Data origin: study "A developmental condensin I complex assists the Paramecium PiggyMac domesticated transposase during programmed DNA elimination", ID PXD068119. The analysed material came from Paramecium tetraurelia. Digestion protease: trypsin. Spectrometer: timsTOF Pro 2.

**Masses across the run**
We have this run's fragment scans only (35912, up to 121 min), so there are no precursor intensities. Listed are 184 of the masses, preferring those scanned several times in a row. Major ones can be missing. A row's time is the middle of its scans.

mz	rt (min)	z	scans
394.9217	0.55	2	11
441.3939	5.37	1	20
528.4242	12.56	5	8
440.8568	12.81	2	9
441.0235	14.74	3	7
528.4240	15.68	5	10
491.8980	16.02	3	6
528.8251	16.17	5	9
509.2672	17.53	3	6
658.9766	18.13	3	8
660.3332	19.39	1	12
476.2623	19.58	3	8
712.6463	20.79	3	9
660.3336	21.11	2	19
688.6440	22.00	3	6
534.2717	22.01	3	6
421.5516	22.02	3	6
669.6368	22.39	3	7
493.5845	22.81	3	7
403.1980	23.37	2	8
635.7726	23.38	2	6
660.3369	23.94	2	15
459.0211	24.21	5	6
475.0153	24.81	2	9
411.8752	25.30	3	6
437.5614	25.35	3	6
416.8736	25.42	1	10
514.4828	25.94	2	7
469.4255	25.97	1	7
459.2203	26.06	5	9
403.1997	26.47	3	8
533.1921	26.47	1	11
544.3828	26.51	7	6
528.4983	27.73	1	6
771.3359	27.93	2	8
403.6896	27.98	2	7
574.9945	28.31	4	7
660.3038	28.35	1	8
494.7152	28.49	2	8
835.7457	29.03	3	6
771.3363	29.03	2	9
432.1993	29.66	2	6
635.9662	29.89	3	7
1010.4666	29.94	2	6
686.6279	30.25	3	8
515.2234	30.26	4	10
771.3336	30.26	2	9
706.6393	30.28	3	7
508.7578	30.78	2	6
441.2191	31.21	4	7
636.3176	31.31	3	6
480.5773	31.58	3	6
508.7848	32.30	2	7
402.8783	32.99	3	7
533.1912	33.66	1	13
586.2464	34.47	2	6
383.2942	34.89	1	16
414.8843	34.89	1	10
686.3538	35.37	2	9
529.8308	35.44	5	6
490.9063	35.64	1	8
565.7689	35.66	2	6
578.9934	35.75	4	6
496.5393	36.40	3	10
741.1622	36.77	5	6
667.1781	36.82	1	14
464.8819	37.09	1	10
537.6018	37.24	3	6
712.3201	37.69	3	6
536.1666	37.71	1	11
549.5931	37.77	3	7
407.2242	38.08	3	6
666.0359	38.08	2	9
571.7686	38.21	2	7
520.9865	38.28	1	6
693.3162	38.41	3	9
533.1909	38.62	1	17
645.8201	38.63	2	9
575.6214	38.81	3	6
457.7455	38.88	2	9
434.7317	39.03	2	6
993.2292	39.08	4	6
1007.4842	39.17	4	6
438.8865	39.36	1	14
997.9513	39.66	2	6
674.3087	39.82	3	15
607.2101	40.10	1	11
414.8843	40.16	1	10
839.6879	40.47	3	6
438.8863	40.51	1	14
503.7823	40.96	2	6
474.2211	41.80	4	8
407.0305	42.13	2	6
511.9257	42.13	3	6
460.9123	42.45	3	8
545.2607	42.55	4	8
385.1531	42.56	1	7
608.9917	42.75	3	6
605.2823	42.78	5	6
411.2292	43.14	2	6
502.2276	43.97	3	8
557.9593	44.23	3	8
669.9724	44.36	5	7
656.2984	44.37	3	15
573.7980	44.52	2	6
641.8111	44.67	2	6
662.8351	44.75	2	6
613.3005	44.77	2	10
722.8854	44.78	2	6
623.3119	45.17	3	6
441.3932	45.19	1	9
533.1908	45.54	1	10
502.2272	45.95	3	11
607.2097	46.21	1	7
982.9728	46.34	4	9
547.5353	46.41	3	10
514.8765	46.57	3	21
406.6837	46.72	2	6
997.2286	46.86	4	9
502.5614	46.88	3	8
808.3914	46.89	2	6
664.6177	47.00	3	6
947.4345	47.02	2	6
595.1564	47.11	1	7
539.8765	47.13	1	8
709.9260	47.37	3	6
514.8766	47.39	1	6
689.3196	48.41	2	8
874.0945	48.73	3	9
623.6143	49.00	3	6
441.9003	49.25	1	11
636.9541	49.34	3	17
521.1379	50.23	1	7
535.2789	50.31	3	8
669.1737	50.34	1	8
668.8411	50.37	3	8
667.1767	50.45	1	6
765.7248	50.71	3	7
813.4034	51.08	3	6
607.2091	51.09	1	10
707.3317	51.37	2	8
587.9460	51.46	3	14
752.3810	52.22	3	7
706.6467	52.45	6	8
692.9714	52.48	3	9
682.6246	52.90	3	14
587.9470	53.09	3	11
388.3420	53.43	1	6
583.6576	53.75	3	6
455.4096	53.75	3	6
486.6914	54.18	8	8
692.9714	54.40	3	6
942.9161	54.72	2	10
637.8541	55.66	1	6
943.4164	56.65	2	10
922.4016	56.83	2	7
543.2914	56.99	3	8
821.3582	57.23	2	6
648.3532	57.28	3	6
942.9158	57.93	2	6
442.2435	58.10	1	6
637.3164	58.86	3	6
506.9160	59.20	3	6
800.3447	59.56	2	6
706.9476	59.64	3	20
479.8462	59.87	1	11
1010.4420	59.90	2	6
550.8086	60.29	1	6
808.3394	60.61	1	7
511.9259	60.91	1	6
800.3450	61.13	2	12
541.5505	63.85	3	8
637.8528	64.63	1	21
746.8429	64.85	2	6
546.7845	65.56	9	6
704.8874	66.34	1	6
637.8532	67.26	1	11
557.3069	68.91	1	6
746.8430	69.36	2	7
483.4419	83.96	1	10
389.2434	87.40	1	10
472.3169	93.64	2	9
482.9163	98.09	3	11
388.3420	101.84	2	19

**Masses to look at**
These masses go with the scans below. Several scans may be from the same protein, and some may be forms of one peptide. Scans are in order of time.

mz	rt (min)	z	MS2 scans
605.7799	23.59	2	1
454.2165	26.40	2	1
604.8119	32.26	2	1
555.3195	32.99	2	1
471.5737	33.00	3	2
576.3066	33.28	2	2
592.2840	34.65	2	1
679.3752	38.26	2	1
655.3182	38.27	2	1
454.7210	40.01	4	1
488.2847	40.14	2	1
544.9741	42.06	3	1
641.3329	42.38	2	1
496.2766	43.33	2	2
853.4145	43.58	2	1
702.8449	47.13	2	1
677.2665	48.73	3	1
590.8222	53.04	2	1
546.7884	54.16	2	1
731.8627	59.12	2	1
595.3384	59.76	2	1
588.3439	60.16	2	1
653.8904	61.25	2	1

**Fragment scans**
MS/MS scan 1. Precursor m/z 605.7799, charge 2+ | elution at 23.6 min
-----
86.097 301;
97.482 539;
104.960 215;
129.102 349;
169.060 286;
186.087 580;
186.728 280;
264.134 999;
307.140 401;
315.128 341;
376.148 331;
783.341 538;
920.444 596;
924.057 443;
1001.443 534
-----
Marked peaks:
- y2, 307.140
- y6, 783.341
- b2, 186.087
- b3, 315.128
- y1-H2O, 129.102
- b2-NH3, 169.060
- immonium L/I, 86.097
Ranking: {"GQEISQNFC(+57.02)K": "90%"}

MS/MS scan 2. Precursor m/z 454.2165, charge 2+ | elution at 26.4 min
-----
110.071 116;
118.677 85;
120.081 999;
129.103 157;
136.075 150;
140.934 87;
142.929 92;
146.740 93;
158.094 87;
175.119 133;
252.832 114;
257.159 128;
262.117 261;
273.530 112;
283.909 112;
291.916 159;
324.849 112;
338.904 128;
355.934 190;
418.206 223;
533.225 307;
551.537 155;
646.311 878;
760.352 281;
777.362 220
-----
Marked peaks:
- y1, 175.119
- y3, 418.206
- y4, 533.225
- y5, 646.311
- y6, 760.352
- b2, 262.117
- y1-NH3, 158.094
- immonium F, 120.081
Ranking: {"FNLDQDR": "90%"}

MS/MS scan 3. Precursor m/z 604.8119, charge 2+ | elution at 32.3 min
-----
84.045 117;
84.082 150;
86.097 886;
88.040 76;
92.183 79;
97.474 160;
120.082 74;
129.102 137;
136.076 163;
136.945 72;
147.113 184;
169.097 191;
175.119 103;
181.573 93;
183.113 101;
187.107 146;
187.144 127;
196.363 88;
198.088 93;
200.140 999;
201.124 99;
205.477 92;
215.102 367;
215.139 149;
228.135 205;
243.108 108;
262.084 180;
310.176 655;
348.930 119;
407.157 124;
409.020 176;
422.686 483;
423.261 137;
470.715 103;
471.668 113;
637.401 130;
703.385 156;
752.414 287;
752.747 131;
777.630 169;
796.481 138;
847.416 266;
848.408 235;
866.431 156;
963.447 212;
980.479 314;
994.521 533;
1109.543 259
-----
Marked peaks:
- y1, 147.113
- y2, 310.176
- y3, 423.261
- y6, 752.414
- y8, 994.521
- y9, 1109.543
- b2, 215.102
- y1-H2O, 129.102
- a2, 187.107
- immonium Q-NH3, 84.045
- immonium K-NH3, 84.082
- immonium L/I, 86.097
- immonium D, 88.040
- immonium Y, 136.076
Ranking: {"VDNQDTIIYK": "99%"}

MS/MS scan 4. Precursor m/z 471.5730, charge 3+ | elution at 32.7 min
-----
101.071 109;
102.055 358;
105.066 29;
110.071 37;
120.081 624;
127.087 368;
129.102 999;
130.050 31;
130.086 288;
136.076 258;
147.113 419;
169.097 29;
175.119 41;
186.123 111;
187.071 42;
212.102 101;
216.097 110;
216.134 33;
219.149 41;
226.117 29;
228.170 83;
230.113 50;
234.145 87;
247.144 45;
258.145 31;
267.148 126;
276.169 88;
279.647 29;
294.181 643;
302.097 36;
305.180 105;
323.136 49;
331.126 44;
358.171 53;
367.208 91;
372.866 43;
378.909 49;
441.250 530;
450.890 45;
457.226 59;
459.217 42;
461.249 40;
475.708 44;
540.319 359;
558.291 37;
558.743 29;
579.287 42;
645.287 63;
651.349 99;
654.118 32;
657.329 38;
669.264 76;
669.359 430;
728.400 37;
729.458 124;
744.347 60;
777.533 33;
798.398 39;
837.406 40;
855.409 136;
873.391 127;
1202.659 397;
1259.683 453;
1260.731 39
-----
Marked peaks:
- y1, 147.113
- y2, 294.181
- y3, 441.250
- y4, 540.319
- y5, 669.359
- y6, 798.398
- y7, 855.409
- y11++, 657.329
- b2, 228.170
- b5, 558.291
- b5++, 279.647
- b7, 744.347
- b8, 873.391
- y1-H2O, 129.102
- y1-NH3, 130.086
- y2-H2O, 276.169
- y5-H2O, 651.349
- y7-H2O, 837.406
- int GE, 187.071
- int SQ, 216.097
- int KS, 216.134
- int VF-CO, 219.149
- int VF, 247.144
- int DGE, 302.097
- int SQD, 331.126
- int KSQD, 459.217
- immonium Q, 101.071
- immonium E, 102.055
- immonium F, 120.081
Ranking: {"VKSQDGEEVFFK": "99%"}

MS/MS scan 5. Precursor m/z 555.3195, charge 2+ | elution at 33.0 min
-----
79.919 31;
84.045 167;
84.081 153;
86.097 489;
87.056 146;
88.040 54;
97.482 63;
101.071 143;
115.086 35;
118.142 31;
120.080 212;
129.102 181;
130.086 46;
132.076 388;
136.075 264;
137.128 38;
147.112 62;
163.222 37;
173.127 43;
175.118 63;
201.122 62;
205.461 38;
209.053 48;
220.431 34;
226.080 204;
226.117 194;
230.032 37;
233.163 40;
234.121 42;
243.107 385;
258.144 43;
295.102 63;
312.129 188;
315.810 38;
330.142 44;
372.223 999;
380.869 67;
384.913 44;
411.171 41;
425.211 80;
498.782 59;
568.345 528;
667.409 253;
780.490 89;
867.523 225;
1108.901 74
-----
Marked peaks:
- y1, 147.112
- y3, 372.223
- y5, 568.345
- y6, 667.409
- y7, 780.490
- y8, 867.523
- b2, 243.107
- b3, 330.142
- y1-H2O, 129.102
- y1-NH3, 130.086
- y2-NH3, 258.144
- b2-NH3, 226.080
- b3-H2O, 312.129
- b4-H2O, 425.211
- a1, 87.056
- int SI-CO, 173.127
- int SI, 201.122
- int PQ, 226.117
- immonium Q-NH3, 84.045
- immonium K-NH3, 84.081
- immonium L/I, 86.097
- immonium Q, 101.071
Ranking: {"NQSIVPVPQK": "99%"}

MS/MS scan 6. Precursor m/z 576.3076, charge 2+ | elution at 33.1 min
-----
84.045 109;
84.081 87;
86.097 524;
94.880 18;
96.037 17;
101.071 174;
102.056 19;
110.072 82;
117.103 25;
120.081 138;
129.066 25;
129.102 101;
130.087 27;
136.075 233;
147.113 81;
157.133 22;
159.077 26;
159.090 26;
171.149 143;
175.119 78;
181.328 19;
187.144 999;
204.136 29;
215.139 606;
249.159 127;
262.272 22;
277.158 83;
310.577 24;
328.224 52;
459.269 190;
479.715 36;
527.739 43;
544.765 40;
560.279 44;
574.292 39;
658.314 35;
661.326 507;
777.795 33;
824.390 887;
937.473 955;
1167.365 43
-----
Marked peaks:
- y1, 175.119
- y4, 459.269
- y5, 574.292
- y6, 661.326
- y7, 824.390
- y8, 937.473
- b2, 215.139
- b3, 328.224
- a2, 187.144
- immonium Q-NH3, 84.045
- immonium L/I, 86.097
- immonium Q, 101.071
- immonium Y, 136.075
Ranking: {"TIIYSDVQGR": "99%"}

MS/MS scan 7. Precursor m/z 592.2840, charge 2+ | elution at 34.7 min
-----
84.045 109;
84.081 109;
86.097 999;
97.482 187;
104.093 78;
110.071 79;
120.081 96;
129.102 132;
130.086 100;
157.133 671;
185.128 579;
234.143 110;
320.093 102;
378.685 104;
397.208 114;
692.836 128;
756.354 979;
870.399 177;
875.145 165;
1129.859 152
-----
Marked peaks:
- y2, 234.143
- y3, 397.208
- y6, 756.354
- y6++, 378.685
- y7, 870.399
- b2, 185.128
- y1-H2O, 129.102
- y1-NH3, 130.086
- a2, 157.133
- immonium E-H2O, 84.045
- immonium K-NH3, 84.081
- immonium L/I, 86.097
- immonium F, 120.081
Ranking: {"LAENPDFYSK": "99%"}

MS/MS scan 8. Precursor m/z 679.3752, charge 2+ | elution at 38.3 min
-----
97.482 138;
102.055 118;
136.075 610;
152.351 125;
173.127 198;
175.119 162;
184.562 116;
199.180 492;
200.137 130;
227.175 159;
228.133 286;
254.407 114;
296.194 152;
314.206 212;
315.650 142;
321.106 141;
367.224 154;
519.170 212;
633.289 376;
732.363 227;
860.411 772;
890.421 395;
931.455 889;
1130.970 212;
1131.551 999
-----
Marked peaks:
- y1, 175.119
- y7, 860.411
- y8, 931.455
- b2, 227.175
- b3, 314.206
- b3-H2O, 296.194
- a2, 199.180
- immonium E, 102.055
Ranking: {"ILSIANQETVNR": "90%"}

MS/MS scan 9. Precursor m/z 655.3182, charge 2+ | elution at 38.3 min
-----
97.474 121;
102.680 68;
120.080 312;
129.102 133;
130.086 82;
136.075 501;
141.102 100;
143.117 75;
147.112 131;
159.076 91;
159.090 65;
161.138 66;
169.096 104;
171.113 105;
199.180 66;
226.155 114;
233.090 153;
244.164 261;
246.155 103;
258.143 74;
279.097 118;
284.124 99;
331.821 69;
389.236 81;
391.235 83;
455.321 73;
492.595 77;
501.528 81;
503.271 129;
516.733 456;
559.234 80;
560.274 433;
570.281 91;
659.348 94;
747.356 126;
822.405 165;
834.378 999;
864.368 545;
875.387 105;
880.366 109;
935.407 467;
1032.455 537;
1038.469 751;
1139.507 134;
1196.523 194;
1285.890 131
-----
Marked peaks:
- y1, 147.112
- y3, 389.236
- y4, 503.271
- y6, 747.356
- y7, 834.378
- y9, 1038.469
- y10, 1139.507
- y11, 1196.523
- b2, 171.113
- y1-H2O, 129.102
- y1-NH3, 130.086
- y2-H2O, 258.143
- a2, 143.117
- a3, 244.164
- immonium F, 120.080
Ranking: {"IGTGFSDENLEK": "99%"}

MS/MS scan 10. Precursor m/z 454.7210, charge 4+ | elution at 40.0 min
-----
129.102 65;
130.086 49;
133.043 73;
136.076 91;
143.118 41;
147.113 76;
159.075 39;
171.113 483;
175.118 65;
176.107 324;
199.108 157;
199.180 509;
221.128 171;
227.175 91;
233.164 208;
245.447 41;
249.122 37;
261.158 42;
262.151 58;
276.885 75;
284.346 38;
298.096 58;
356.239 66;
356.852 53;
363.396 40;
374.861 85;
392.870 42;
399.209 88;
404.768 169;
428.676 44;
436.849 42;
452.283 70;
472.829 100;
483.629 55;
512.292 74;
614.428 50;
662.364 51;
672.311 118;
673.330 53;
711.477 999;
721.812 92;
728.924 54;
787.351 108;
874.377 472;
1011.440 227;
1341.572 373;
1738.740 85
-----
Marked peaks:
- y1, 175.118
- y2, 262.151
- y3, 399.209
- y4, 512.292
- y6, 787.351
- y7, 874.377
- y8, 1011.440
- y11, 1341.572
- y12++, 721.812
- b2, 227.175
- a2, 199.180
- immonium C(cam), 133.043
Ranking: {"ILFTGLC(+57.02)HSDC(+57.02)LHSR": "99%"}

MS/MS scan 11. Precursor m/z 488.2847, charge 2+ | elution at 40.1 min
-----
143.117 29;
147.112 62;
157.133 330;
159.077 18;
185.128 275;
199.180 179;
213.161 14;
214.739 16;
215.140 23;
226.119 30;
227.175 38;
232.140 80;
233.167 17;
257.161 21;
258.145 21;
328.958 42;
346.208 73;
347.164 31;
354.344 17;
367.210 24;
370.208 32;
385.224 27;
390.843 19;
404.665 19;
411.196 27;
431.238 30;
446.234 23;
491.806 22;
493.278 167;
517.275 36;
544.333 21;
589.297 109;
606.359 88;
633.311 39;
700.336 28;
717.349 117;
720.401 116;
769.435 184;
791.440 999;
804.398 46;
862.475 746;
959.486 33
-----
Marked peaks:
- y1, 147.112
- y3, 346.208
- y4, 493.278
- y5, 606.359
- y6, 720.401
- y7, 791.440
- y8, 862.475
- b2, 185.128
- b4, 370.208
- y2-H2O, 257.161
- y2-NH3, 258.145
- a2, 157.133
Ranking: {"IAANLFAQK": "99%"}

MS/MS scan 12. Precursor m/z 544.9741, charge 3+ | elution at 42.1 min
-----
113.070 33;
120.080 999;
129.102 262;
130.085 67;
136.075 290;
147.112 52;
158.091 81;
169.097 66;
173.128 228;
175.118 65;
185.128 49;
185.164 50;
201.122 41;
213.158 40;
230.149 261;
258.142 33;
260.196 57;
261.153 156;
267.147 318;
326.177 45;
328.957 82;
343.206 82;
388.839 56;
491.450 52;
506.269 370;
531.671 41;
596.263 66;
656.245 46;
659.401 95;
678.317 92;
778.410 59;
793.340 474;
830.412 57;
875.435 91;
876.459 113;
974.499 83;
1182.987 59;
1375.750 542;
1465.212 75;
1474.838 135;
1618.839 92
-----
Marked peaks: none
Ranking: unidentified

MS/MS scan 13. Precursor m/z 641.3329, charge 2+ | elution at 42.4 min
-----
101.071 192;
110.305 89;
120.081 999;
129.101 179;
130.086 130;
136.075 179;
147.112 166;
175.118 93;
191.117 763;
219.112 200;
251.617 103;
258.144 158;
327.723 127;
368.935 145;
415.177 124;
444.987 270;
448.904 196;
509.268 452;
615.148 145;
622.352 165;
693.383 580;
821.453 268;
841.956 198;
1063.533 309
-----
Marked peaks:
- y1, 147.112
- y4, 509.268
- y5, 622.352
- y6, 693.383
- y7, 821.453
- b2, 219.112
- y1-H2O, 129.101
- y1-NH3, 130.086
- y2-NH3, 258.144
- a2, 191.117
- immonium Q, 101.071
- immonium F, 120.081
Ranking: {"AFNQQALSFQK": "99%"}

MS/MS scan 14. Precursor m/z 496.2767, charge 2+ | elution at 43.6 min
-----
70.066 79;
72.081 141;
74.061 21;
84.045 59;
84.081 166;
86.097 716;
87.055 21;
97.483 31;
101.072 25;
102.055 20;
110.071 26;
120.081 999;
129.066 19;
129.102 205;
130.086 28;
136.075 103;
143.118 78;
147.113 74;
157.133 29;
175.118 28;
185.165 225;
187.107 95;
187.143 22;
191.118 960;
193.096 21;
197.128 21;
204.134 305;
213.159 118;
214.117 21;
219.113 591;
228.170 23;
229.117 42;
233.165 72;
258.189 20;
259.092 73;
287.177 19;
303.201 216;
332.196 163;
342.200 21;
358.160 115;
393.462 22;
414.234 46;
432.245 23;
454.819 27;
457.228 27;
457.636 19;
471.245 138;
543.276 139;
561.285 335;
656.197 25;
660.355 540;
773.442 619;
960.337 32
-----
Marked peaks:
- y1, 147.113
- y3, 432.245
- y4, 561.285
- y5, 660.355
- y6, 773.442
- b2, 219.113
- b3, 332.196
- y1-H2O, 129.102
- y1-NH3, 130.086
- y2-H2O, 228.170
- y3-H2O, 414.234
- y4-H2O, 543.276
- a2, 191.118
- int LV-CO, 185.165
- int LV, 213.159
- int VE, 229.117
- int LVE, 342.200
- immonium V, 72.081
- immonium E-H2O, 84.045
- immonium K-NH3, 84.081
- immonium L/I, 86.097
- immonium E, 102.055
- immonium F, 120.081
Ranking: {"AFLVEE(+57.02)VK": "60%"}

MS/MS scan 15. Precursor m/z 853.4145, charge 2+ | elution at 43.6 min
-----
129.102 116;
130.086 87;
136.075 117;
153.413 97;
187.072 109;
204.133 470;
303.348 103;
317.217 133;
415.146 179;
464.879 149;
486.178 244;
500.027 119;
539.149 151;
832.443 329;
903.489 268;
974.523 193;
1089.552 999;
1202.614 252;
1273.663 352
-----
Marked peaks:
- y2, 204.133
- y3, 317.217
- y9, 832.443
- y10, 903.489
- y11, 974.523
- y12, 1089.552
- y13, 1202.614
- y14, 1273.663
- y1-H2O, 129.102
- y1-NH3, 130.086
- b4-H2O, 415.146
- b5-H2O, 486.178
- int DA, 187.072
Ranking: {"ESTDALDAAGNTTAAIGK": "90%"}

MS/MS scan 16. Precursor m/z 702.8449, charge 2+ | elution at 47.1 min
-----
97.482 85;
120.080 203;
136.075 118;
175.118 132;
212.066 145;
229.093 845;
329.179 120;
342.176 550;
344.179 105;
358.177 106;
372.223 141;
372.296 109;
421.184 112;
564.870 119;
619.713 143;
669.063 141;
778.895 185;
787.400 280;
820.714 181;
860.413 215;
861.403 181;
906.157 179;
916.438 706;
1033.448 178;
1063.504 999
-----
Marked peaks:
- y1, 175.118
- y7, 787.400
- y8, 916.438
- y9, 1063.504
- b2, 229.093
- b3, 342.176
- b2-NH3, 212.066
- immonium F, 120.080
Ranking: {"NNLFEAQDLQGR": "90%"}

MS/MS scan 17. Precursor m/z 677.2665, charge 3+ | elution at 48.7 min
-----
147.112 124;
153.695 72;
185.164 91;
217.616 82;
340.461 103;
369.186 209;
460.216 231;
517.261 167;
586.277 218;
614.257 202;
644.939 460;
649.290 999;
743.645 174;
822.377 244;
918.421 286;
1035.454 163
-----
Marked peaks: none
Ranking: not identified

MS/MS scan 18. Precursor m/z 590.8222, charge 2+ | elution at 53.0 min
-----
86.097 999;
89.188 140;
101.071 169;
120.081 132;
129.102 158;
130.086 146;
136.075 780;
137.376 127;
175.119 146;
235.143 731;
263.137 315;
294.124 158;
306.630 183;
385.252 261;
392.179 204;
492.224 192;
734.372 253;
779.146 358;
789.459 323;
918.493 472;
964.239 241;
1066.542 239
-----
Marked peaks:
- y1, 175.119
- y3, 385.252
- y6, 789.459
- y7, 918.493
- b2, 263.137
- b3, 392.179
- a2, 235.143
- immonium L/I, 86.097
- immonium Q, 101.071
- immonium Y, 136.075
Ranking: {"VYEQYLPIR": "98%"}

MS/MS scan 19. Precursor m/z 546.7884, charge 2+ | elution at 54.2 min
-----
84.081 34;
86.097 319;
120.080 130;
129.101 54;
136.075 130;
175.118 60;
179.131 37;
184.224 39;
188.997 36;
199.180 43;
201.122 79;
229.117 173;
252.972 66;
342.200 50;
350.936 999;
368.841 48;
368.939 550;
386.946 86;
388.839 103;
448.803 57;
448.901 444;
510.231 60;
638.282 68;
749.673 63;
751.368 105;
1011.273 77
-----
Marked peaks:
- y1, 175.118
- y3, 510.231
- y4, 638.282
- y5, 751.368
- b2, 229.117
- b3, 342.200
- a2, 201.122
- immonium L/I, 86.097
- immonium Y, 136.075
Ranking: {"DLLLQYD(+57.02)R": "75%"}

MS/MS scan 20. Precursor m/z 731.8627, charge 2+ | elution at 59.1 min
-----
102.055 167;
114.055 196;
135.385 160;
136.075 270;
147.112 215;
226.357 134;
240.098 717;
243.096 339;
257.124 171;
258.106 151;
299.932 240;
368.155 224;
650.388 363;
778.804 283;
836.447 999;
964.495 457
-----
Marked peaks:
- y1, 147.112
- y5, 650.388
- y7, 836.447
- b1, 114.055
- b2, 243.096
- int EQ-H2O, 240.098
- int QQ, 257.124
- int EQ, 258.106
- immonium E, 102.055
- immonium Y, 136.075
Ranking: {"(+42.01)-AEQQQADYLNLK": "99%"}

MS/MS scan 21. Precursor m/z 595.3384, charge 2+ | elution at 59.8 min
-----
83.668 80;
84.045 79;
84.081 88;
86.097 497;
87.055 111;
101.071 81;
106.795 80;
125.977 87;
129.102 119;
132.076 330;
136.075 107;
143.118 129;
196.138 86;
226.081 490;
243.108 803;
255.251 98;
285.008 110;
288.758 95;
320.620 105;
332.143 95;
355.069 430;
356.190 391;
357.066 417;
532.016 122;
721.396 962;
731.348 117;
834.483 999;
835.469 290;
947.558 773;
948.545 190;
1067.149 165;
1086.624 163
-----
Marked peaks:
- y6, 721.396
- y7, 834.483
- y8, 947.558
- b2, 243.108
- b3, 356.190
- b2-NH3, 226.081
- a1, 87.055
- immonium Q-NH3, 84.045
- immonium L/I, 86.097
- immonium Q, 101.071
Ranking: {"NQLLSAQLFR": "90%"}

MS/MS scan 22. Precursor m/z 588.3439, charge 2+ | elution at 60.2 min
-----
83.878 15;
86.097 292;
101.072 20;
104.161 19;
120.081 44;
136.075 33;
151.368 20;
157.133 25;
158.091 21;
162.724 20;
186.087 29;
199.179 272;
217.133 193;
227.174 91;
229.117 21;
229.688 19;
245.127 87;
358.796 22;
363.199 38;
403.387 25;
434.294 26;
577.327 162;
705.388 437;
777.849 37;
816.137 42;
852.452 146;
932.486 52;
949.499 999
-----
Marked peaks:
- y3, 363.199
- y5, 577.327
- y6, 705.388
- y7, 852.452
- y8, 949.499
- b2, 227.174
- y1-NH3, 158.091
- y2-NH3, 245.127
- y8-NH3, 932.486
- a2, 199.179
- immonium L/I, 86.097
- immonium Q, 101.072
- immonium F, 120.081
Ranking: {"ILPFQTLTSR": "99%"}

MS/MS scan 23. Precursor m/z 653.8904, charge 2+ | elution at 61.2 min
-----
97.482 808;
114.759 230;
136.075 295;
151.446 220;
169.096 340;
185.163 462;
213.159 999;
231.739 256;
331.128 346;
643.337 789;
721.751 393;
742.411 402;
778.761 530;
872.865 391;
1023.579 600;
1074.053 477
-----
Marked peaks:
- y5, 643.337
- y6, 742.411
- y9, 1023.579
- b2, 213.159
- a2, 185.163
- int AP, 169.096
Ranking: {"IVAPAIVPLREE": "45%", "LVAPAIVPLREE": "45%"}

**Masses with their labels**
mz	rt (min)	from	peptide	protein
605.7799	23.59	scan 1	GQEISQNFC(+57.02)K	DIRP domain-containing protein (A0BHG4)
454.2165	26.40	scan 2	FNLDQDR	ZZ-type domain-containing protein (A0D189)
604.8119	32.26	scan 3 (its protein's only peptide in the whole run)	VDNQDTIIYK	IFT81 calponin homology domain-containing protein (A0D9L6) (rests on one peptide)
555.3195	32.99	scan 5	NQSIVPVPQK	ZZ-type domain-containing protein (A0D189)
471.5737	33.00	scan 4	VKSQDGEEVFFK	Ubiquitin-like domain-containing protein (A0D2P6)
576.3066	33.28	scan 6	TIIYSDVQGR	ADP,ATP carrier protein (A0C4U0)
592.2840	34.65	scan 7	LAENPDFYSK	PiggyBac transposable element-derived protein domain-containing protein (A0D4S9)
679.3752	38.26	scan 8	ILSIANQETVNR	Uncharacterized protein (A0CNB0)
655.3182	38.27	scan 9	IGTGFSDENLEK	DNA ligase 1 (A0EA99)
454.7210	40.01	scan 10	ILFTGLC(+57.02)HSDC(+57.02)LHSR	Enoyl reductase (ER) domain-containing protein (A0DCB5)
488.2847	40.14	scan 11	IAANLFAQK	ADP,ATP carrier protein (A0C4U0)
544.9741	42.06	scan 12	unassigned	-
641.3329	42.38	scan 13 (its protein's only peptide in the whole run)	AFNQQALSFQK	Uncharacterized protein (A0BQI1) (rests on one peptide)
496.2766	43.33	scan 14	AFLVEE(+57.02)VK (uncertain)	60S ribosomal protein L34 (A0C0S7), if the peptide is right
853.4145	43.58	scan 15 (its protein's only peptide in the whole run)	ESTDALDAAGNTTAAIGK	H(+)-exporting diphosphatase (A0BDN4) (rests on one peptide)
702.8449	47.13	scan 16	NNLFEAQDLQGR	PiggyBac transposable element-derived protein domain-containing protein (A0D4S9)
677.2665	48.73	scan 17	unassigned	-
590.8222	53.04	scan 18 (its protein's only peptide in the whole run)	VYEQYLPIR	Uncharacterized protein (A0D4E5) (rests on one peptide)
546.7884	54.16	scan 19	DLLLQYD(+57.02)R (uncertain)	40S ribosomal protein S16 (A0DG58), if the peptide is right
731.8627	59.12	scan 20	(+42.01)-AEQQQADYLNLK	a variant or close relative of Ubiquitin-like domain-containing protein (A0D2P6)
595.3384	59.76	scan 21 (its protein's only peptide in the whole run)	NQLLSAQLFR	FCP1 homology domain-containing protein (A0CEI2) (rests on one peptide)
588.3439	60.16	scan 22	ILPFQTLTSR	DNA ligase 1 (A0EA99)
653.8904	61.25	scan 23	IVAPAIVPLREE (I or L uncertain)	Uncharacterized protein (A0CNB0)

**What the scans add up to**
- Scans 2 and 5: 2 peptides of ZZ-type domain-containing protein (GSPATT00012330001, A0D189). These scans cover residues 64-73 and 143-149 of its 426 residues.
- Scans 4 and 20: 2 peptides of Ubiquitin-like domain-containing protein (GSPATT00012821001, A0D2P6) or of its close relatives.
- Scans 6 and 11: 2 peptides of ADP,ATP carrier protein (GSPATT00006306001, A0C4U0). These scans cover residues 172-181 and 268-276 of its 333 residues.
- Scans 7 and 16: 2 peptides of PiggyBac transposable element-derived protein domain-containing protein (GSPATT00013493001, A0D4S9). These scans cover residues 90-99 and 286-297 of its 645 residues.
- Scans 8 and 23: 2 peptides of Uncharacterized protein (GSPATT00008719001, A0CNB0). These scans cover residues 9-20 and 59-70 of its 70 residues.
- Scans 9 and 22: 2 peptides of DNA ligase 1 (GSPATT00024948001, A0EA99). These scans cover residues 395-404 and 560-571 of its 680 residues.